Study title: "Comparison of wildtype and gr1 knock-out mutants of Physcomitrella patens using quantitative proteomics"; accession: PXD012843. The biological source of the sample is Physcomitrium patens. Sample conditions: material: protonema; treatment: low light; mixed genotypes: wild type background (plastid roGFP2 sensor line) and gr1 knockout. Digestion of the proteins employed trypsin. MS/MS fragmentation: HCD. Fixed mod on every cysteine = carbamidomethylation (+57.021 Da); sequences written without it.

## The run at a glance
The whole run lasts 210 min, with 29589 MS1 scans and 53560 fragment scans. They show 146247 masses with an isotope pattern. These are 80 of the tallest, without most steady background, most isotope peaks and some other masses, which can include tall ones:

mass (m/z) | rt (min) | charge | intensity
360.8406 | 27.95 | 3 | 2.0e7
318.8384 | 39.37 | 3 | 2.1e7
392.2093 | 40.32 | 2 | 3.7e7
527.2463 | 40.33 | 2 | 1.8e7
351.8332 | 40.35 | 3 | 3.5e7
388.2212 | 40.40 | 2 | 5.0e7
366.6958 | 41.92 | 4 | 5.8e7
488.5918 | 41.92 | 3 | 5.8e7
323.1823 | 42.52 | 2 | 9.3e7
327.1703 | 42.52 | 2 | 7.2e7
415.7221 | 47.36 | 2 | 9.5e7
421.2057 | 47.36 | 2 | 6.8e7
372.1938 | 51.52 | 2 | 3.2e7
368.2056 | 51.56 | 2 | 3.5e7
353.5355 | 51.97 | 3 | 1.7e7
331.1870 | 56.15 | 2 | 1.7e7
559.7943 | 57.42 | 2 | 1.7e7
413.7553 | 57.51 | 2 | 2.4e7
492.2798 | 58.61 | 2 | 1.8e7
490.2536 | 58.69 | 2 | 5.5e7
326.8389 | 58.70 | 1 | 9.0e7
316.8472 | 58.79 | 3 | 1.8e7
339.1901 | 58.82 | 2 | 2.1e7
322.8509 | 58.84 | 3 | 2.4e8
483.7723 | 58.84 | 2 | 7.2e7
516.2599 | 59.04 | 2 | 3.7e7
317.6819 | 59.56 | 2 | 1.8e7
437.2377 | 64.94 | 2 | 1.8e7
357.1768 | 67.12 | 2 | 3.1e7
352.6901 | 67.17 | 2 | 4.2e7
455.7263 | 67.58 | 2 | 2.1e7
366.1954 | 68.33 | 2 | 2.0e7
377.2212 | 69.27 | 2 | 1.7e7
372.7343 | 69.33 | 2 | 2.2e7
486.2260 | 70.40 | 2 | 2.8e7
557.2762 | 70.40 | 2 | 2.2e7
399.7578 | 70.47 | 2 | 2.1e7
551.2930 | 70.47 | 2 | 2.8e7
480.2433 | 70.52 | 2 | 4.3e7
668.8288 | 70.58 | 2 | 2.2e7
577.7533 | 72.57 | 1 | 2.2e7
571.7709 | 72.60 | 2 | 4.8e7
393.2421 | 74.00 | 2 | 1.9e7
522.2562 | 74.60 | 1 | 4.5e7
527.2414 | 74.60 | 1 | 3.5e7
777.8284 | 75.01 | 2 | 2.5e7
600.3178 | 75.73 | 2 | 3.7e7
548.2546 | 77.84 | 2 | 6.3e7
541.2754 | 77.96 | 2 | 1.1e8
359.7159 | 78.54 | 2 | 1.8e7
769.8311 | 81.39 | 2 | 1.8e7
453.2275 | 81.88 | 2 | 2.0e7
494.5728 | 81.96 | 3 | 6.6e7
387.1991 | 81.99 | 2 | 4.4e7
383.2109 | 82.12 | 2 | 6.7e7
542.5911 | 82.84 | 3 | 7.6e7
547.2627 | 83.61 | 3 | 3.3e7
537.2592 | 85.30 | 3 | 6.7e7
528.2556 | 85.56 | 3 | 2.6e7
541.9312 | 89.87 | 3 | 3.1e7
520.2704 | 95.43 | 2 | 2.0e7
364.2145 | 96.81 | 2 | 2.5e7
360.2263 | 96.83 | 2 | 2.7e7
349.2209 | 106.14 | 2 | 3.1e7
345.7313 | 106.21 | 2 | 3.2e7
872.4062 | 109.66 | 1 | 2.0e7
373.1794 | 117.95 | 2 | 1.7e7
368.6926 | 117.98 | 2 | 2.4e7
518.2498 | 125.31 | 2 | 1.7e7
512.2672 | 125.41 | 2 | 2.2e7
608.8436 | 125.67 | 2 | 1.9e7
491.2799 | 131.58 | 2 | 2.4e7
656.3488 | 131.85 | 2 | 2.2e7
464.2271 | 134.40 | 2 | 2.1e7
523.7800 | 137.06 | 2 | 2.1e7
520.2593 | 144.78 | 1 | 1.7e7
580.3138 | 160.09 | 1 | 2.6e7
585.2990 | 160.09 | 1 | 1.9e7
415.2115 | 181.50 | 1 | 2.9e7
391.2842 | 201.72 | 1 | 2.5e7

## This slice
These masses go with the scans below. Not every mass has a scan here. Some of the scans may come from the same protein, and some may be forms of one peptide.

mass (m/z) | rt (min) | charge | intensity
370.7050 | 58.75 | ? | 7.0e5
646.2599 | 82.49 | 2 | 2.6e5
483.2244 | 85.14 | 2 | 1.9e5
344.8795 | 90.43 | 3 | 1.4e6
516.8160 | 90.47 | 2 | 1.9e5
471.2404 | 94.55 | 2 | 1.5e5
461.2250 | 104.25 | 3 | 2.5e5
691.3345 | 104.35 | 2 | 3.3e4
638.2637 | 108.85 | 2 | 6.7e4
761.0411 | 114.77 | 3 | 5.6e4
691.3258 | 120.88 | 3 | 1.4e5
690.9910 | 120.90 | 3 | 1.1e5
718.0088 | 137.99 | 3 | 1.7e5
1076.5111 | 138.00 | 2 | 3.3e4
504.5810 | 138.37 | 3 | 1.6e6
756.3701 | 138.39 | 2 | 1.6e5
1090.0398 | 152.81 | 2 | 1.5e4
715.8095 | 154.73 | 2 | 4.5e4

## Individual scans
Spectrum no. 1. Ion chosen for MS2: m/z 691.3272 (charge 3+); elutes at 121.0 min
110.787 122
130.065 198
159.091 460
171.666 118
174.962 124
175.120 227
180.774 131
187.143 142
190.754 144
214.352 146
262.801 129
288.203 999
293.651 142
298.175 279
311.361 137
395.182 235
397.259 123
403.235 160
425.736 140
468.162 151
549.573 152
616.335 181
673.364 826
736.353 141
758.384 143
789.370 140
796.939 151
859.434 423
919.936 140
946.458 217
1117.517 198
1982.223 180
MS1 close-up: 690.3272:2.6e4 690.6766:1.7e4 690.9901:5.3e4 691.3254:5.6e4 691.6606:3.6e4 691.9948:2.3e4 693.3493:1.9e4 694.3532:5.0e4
Proposed sequence: AWHVNQM[Oxidation]AGNSWGNVDIR via the M+1 peak
Assignment confidence: very high
From: ATP-grasp domain-containing protein (PHYPA_028352, A0A2K1IK56)
Labelled peaks: 288.20 [y2]; 673.36 [y6]; 159.09 [Imm-W]; 859.43 [y7]; 395.18 [b3]; 175.12 [y1]; 946.46 [y8]; 1117.52 [y10]; 616.34 [y5]; 403.24 [y3]; 736.35 [b6]; 789.37 [y14²⁺]

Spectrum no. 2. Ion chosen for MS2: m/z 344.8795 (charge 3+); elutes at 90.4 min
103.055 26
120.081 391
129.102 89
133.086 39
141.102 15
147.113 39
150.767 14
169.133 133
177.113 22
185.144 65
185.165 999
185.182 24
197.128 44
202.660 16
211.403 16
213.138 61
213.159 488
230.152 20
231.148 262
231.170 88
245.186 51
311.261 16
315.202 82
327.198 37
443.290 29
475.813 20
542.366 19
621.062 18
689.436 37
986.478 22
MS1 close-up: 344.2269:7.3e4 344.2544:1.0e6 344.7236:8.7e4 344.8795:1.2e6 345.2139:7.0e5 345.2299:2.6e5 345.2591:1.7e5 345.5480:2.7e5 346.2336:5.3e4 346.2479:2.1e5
Proposed sequence: FPVFVKPAK
Assignment confidence: very high
From: ATP-grasp domain-containing protein (PHYPA_028352, A0A2K1IK56)
Labelled peaks: 120.08 [Imm-F]; 129.10 [y1-H2O]; 315.20 [y3]; 147.11 [y1]; 689.44 [y6]; 542.37 [y5]

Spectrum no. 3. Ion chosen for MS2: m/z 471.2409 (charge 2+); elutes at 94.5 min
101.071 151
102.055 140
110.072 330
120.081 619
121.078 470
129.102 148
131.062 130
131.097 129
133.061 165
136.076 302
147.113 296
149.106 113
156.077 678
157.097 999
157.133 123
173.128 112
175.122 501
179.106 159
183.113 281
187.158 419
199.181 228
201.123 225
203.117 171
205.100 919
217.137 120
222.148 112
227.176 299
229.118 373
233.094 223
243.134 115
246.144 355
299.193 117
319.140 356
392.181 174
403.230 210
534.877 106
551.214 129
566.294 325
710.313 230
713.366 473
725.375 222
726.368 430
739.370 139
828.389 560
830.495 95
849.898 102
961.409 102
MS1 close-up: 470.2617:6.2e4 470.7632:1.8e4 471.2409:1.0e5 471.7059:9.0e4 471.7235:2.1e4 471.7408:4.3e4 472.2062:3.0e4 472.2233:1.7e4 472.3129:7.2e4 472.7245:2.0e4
Proposed sequence: LDFYNAAK
Assignment confidence: very high
From: ATP-grasp domain-containing protein (PHYPA_028352, A0A2K1IK56)
Labelled peaks: 120.08 [Imm-F]; 828.39 [y7]; 713.37 [y6]; 229.12 [b2]; 566.29 [y5]; 136.08 [Imm-Y]; 147.11 [y1]; 201.12 [a2]; 403.23 [y4]; 129.10 [y1-H2O]

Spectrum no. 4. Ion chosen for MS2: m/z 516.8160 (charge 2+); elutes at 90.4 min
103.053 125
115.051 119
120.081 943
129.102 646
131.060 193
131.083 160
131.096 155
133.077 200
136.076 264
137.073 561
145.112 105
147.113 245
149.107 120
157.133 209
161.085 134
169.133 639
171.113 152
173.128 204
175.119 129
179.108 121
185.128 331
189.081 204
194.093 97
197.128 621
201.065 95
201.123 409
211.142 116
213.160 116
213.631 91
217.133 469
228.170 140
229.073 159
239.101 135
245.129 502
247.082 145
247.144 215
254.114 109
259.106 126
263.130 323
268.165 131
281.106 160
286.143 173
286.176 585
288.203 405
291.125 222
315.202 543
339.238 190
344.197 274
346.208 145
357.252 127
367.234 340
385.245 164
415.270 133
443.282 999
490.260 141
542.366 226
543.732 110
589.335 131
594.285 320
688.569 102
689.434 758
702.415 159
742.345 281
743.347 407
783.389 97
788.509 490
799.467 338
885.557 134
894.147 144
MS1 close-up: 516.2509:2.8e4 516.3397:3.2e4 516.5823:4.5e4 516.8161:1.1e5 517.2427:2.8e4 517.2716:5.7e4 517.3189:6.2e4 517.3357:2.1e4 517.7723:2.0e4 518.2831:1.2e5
The same neutral mass as scan 2, in a different charge state and at about the same time. The peaks in common include that scan's y1, y3, y5 and y6.
Proposed sequence: FPVFVKPAK
Assignment confidence: very high
From: ATP-grasp domain-containing protein (PHYPA_028352, A0A2K1IK56)
Labelled peaks: 443.28 [y8²⁺]; 120.08 [Imm-F]; 689.43 [y6]; 129.10 [y1-H2O]; 315.20 [y3]; 245.13 [b2]; 788.51 [y7]; 217.13 [a2]; 201.12 [y2-NH3]; 344.20 [b3]; 147.11 [y1]; 542.37 [y5]; 885.56 [y8]

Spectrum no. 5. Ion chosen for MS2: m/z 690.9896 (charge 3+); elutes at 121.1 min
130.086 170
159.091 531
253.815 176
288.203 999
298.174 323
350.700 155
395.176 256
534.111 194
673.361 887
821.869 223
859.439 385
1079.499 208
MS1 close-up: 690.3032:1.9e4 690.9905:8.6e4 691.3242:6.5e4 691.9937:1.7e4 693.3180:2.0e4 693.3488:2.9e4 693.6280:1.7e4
Proposed sequence: AWHVNQM[Oxidation]AGNSWGNVDIR
Assignment confidence: low
From: ATP-grasp domain-containing protein (PHYPA_028352, A0A2K1IK56), if the peptide is right
Labelled peaks: 288.20 [y2]; 673.36 [y6]; 159.09 [Imm-W]; 859.44 [y7]; 395.18 [b3]

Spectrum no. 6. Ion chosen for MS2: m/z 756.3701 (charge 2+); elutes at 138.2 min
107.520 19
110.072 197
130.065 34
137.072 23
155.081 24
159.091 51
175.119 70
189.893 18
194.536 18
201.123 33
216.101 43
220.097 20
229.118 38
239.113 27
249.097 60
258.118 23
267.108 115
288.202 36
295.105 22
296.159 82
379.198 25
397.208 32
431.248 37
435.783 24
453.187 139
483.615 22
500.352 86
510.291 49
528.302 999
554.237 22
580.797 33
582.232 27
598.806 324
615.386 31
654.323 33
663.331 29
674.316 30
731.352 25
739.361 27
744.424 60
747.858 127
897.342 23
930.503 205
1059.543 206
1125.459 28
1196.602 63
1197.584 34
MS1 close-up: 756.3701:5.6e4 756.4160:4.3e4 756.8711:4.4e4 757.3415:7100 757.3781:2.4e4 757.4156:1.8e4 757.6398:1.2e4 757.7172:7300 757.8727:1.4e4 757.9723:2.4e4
Proposed sequence: WEHEWEDIVIR
Assignment confidence: very high
From: ATP-grasp domain-containing protein (PHYPA_028352, A0A2K1IK56)
Labelled peaks: 598.81 [y9²⁺]; 1059.54 [y8]; 930.50 [y7]; 110.07 [Imm-H]; 453.19 [b3]; 747.86 [precursor-NH3²⁺]; 267.11 [int. EH]; 500.35 [y4]; 175.12 [y1]; 1196.60 [y9]; 249.10 [int. EH-H2O]; 744.42 [y6]; 159.09 [Imm-W]; 229.12 [int. DI]; 288.20 [y2]; 654.32 [y10-H2O²⁺]; 201.12 [int. DI-CO]; 615.39 [y5]; 663.33 [y10²⁺]; 1125.46 [b8]; 239.11 [int. EH-CO]; 582.23 [b4]; 897.34 [b6]; 554.24 [b8-H2O²⁺]

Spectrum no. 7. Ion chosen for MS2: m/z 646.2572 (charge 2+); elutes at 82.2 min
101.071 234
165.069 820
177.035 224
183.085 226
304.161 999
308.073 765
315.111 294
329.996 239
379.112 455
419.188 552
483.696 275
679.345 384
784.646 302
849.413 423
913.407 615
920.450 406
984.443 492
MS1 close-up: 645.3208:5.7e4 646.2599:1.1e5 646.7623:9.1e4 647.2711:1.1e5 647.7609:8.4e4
Proposed sequence: M[Oxidation]CASM[Oxidation]FIDER
Assignment confidence: very high
From: ATP-grasp domain-containing protein (PHYPA_028352, A0A2K1IK56)
Labelled peaks: 304.16 [y2]; 308.07 [b2]; 913.41 [y7]; 419.19 [y3]; 984.44 [y8]; 379.11 [b3]; 849.41 [y7-CH4SO]; 920.45 [y8-CH4SO]; 679.35 [y5]; 315.11 [b3-CH4SO]

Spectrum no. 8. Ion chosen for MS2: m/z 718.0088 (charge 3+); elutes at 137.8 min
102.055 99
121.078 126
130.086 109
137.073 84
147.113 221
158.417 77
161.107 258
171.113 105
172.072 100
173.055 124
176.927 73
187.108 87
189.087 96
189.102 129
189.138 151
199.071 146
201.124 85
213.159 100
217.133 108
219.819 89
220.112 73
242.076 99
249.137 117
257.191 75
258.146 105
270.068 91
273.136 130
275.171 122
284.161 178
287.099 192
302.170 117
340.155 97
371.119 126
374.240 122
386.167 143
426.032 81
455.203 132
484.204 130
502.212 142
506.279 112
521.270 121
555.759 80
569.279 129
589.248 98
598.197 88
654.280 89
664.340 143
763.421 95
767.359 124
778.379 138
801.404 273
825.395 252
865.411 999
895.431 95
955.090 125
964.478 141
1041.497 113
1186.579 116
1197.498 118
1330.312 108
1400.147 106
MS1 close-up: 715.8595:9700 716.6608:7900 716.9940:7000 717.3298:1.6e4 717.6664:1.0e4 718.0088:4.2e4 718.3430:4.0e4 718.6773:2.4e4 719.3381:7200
Proposed sequence: DGSELSTIVGNDVSEQM[Oxidation]VQK
Assignment confidence: very high
From: ATP-grasp domain-containing protein (PHYPA_028352, A0A2K1IK56)
Labelled peaks: 865.41 [y7]; 801.40 [y7-CH4SO]; 147.11 [y1]; 287.10 [int. GND]; 284.16 [int. LST-H2O]; 386.17 [int. VGND]; 502.21 [b5]; 964.48 [y8]; 778.38 [y6]; 484.20 [b5-H2O]; 371.12 [b4-H2O]; 173.06 [b2]; 374.24 [y3]; 275.17 [y2]; 521.27 [y4]; 302.17 [int. LST]; 130.09 [y1-NH3]; 258.15 [y2-NH3]; 242.08 [b3-H2O]; 102.06 [Imm-E]; 589.25 [b6]

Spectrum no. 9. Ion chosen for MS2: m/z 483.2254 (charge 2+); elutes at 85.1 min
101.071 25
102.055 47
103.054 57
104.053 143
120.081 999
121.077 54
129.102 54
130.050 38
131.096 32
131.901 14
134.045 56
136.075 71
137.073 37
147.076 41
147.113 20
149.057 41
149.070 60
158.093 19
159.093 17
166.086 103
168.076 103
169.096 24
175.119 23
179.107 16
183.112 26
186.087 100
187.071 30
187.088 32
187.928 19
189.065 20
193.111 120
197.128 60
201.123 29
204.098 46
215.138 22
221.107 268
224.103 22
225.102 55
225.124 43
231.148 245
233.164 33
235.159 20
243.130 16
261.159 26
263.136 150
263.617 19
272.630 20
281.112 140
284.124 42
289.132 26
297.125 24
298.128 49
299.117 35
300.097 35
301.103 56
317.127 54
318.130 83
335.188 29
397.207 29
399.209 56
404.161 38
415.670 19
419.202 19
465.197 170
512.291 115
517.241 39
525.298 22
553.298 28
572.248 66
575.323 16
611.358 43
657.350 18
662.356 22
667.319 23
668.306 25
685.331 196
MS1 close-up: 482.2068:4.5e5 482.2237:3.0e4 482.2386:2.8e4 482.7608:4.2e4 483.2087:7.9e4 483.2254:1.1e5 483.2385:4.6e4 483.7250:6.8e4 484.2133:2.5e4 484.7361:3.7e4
Proposed sequence: CKDPALFD
Assignment confidence: low
From: ATP-grasp domain-containing protein (PHYPA_028352, A0A2K1IK56), if the peptide is right
Labelled peaks: 120.08 [Imm-F]; 685.33 [b6]; 281.11 [y2]; 572.25 [b5]; 134.05 [y1]; 284.12 [int. DPA]; 404.16 [b3]; 397.21 [int. DPAL]; 289.13 [b2]; 668.31 [b6-NH3]; 667.32 [b6-H2O]

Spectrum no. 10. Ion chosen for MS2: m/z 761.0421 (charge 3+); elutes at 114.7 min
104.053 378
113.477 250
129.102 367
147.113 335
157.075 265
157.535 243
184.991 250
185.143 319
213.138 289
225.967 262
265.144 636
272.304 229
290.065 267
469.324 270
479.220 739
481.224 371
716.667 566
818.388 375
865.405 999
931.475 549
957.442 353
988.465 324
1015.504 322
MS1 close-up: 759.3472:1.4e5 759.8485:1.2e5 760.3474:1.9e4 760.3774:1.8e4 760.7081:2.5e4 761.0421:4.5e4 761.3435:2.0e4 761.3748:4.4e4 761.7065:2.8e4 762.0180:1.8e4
Proposed sequence: KDGSELSTIVGNDVSEQM[Oxidation]VQK via the M+1 peak
Assignment confidence: low
From: ATP-grasp domain-containing protein (PHYPA_028352, A0A2K1IK56), if the peptide is right
Labelled peaks: 865.41 [y7]; 931.48 [b9]; 104.05 [Imm-M]; 818.39 [b8]; 129.10 [y1-H2O]; 147.11 [y1]; 1015.50 [y9-CH4SO]

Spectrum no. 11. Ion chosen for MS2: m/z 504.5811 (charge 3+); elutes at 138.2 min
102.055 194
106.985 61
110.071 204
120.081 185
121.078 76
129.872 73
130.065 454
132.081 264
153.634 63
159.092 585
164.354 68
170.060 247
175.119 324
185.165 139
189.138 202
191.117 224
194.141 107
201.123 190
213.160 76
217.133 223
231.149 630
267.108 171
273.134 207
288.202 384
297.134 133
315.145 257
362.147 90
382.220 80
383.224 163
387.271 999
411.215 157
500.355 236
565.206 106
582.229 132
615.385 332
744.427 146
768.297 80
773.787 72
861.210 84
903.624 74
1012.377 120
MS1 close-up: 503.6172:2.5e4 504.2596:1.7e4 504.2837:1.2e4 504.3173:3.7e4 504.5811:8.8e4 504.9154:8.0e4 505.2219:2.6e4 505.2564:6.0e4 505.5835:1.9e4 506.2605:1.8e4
The same neutral mass as scan 6, in a different charge state and at about the same time. Shared peaks include scan 6's b4, y1, y2, y4, y5 and y6.
Proposed sequence: WEHEWEDIVIR
Assignment confidence: very high
From: ATP-grasp domain-containing protein (PHYPA_028352, A0A2K1IK56)
Labelled peaks: 387.27 [y3]; 159.09 [Imm-W]; 288.20 [y2]; 615.39 [y5]; 175.12 [y1]; 500.36 [y4]; 110.07 [Imm-H]; 102.06 [Imm-E]; 267.11 [int. EH]; 744.43 [y6]; 185.17 [int. IV-CO]; 582.23 [b4]; 1012.38 [b7]; 194.14 [y3²⁺]; 213.16 [int. IV]

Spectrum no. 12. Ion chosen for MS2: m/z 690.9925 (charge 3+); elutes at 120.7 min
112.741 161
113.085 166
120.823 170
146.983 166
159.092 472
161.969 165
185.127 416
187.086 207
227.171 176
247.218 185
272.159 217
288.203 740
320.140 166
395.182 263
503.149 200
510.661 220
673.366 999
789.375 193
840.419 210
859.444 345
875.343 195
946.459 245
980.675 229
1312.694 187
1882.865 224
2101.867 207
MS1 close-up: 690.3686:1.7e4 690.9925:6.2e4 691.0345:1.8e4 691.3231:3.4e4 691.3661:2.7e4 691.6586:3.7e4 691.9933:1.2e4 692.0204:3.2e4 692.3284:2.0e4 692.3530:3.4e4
Proposed sequence: AWHVNQM[Oxidation]AGNSWGNVDIR
Assignment confidence: high
From: ATP-grasp domain-containing protein (PHYPA_028352, A0A2K1IK56)
Labelled peaks: 673.37 [y6]; 288.20 [y2]; 159.09 [Imm-W]; 859.44 [y7]; 395.18 [b3]; 946.46 [y8]; 789.38 [y14²⁺]

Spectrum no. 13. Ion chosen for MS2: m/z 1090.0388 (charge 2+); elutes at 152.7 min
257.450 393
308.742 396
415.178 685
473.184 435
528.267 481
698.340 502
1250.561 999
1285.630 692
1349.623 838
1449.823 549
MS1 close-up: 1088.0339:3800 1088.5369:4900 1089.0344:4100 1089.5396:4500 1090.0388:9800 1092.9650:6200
Proposed sequence: DGIELSTIVGNDVSEQM[Oxidation]VQK via the M+1 peak
Assignment confidence: low
From: a variant or close relative of ATP-grasp domain-containing protein (PHYPA_028352, A0A2K1IK56), if the peptide is right
Labelled peaks: 1250.56 [y11]; 1349.62 [y12]; 1285.63 [y12-CH4SO]; 415.18 [b4]; 698.34 [b7-H2O]; 528.27 [b5]

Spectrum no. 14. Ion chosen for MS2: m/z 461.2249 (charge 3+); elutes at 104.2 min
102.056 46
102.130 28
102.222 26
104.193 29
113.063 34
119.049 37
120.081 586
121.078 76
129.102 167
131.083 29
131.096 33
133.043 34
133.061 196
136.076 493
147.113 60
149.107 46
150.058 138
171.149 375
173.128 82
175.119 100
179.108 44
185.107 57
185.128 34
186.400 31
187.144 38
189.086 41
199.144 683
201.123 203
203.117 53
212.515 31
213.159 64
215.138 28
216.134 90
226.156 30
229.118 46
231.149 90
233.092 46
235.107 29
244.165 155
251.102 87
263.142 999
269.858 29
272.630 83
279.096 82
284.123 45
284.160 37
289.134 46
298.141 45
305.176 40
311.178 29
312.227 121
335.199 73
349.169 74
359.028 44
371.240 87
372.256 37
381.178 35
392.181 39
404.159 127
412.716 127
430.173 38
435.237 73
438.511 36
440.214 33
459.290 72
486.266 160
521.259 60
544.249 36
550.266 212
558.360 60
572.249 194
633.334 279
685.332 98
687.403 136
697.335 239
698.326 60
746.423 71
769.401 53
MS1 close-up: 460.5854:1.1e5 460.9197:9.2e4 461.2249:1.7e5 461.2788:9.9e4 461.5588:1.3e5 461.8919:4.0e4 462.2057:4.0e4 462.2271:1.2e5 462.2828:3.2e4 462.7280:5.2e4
Proposed sequence: CKDPALFDM[Oxidation]LR
Assignment confidence: very high
From: ATP-grasp domain-containing protein (PHYPA_028352, A0A2K1IK56)
Labelled peaks: 120.08 [Imm-F]; 633.33 [y5-CH4SO]; 697.34 [y5]; 550.27 [y4]; 572.25 [b5]; 486.27 [y4-CH4SO]; 404.16 [b3]; 175.12 [y1]; 685.33 [b6]; 371.24 [y3-CH4SO]; 349.17 [y5²⁺]; 435.24 [y3]; 746.42 [y6-CH4SO]; 289.13 [b2]; 284.12 [int. DPA]; 133.04 [a1]

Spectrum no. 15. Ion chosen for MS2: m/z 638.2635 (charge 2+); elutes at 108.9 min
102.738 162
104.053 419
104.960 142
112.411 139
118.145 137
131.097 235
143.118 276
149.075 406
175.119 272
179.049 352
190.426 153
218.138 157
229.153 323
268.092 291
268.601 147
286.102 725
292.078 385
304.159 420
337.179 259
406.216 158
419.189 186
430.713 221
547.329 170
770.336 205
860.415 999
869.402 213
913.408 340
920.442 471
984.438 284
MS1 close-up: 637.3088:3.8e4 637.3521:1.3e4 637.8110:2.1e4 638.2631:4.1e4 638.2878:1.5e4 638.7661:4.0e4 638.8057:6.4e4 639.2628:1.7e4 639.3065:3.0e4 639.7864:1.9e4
Relative to scan 7, the neutral mass is about 15.99 Da lighter. Recurring here: that scan's y2, y3, y7 and y8. Shifted by that mass: scan 7's b2 to 292.08.
Proposed sequence: MCASM[Oxidation]FIDER
Assignment confidence: very high
From: ATP-grasp domain-containing protein (PHYPA_028352, A0A2K1IK56)
Labelled peaks: 920.44 [y8-CH4SO]; 304.16 [y2]; 104.05 [Imm-M]; 292.08 [b2]; 913.41 [y7]; 984.44 [y8]; 175.12 [y1]; 419.19 [y3]

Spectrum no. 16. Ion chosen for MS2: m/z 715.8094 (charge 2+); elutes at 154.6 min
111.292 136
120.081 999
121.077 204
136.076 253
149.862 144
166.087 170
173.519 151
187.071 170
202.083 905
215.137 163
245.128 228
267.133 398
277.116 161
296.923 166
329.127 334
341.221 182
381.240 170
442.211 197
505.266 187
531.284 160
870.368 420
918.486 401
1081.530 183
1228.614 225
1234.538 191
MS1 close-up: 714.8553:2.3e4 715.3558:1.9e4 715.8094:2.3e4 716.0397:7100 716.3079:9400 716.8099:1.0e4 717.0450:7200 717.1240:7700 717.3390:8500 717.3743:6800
Proposed sequence: CPAINAGADFM[Oxidation]TF
Assignment confidence: high
From: ATP-grasp domain-containing protein (PHYPA_028352, A0A2K1IK56)
Labelled peaks: 120.08 [Imm-F]; 870.37 [b9]; 267.13 [y2]; 329.13 [b3]; 442.21 [b4]; 166.09 [y1]

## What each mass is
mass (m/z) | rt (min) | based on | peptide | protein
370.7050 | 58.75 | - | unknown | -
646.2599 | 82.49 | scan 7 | M[Oxidation]CASM[Oxidation]FIDER | ATP-grasp domain-containing protein (A0A2K1IK56)
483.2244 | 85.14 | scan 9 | CKDPALFD (uncertain) | ATP-grasp domain-containing protein (A0A2K1IK56), if the peptide is right
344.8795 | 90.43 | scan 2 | FPVFVKPAK | ATP-grasp domain-containing protein (A0A2K1IK56)
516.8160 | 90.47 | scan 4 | FPVFVKPAK | ATP-grasp domain-containing protein (A0A2K1IK56)
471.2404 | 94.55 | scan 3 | LDFYNAAK | ATP-grasp domain-containing protein (A0A2K1IK56)
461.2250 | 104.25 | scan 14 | CKDPALFDM[Oxidation]LR | ATP-grasp domain-containing protein (A0A2K1IK56)
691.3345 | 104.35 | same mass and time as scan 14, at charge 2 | CKDPALFDM[Oxidation]LR | ATP-grasp domain-containing protein (A0A2K1IK56)
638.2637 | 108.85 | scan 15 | MCASM[Oxidation]FIDER | ATP-grasp domain-containing protein (A0A2K1IK56)
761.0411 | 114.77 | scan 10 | KDGSELSTIVGNDVSEQM[Oxidation]VQK via the M+1 peak (uncertain) | ATP-grasp domain-containing protein (A0A2K1IK56), if the peptide is right
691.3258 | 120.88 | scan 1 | AWHVNQM[Oxidation]AGNSWGNVDIR via the M+1 peak | ATP-grasp domain-containing protein (A0A2K1IK56)
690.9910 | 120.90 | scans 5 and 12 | AWHVNQM[Oxidation]AGNSWGNVDIR | ATP-grasp domain-containing protein (A0A2K1IK56)
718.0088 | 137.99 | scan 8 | DGSELSTIVGNDVSEQM[Oxidation]VQK | ATP-grasp domain-containing protein (A0A2K1IK56)
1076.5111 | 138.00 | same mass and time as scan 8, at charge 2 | DGSELSTIVGNDVSEQM[Oxidation]VQK | ATP-grasp domain-containing protein (A0A2K1IK56)
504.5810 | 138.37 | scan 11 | WEHEWEDIVIR | ATP-grasp domain-containing protein (A0A2K1IK56)
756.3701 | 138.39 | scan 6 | WEHEWEDIVIR | ATP-grasp domain-containing protein (A0A2K1IK56)
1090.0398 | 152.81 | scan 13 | DGIELSTIVGNDVSEQM[Oxidation]VQK via the M+1 peak (uncertain) | a variant or close relative of ATP-grasp domain-containing protein (A0A2K1IK56), if the peptide is right
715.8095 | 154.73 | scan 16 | CPAINAGADFM[Oxidation]TF | ATP-grasp domain-containing protein (A0A2K1IK56)

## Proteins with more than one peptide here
- Scans 1, 2, 3, 4, 6, 7, 8, 11, 12, 14, 15 and 16: 8 peptides of ATP-grasp domain-containing protein (PHYPA_028352, A0A2K1IK56). These scans cover residues 102-109, 124-142, 264-276, 292-302, 308-325, 348-358 and 448-467 of its 618 residues. Scans 5, 9, 10 and 13 may belong here too.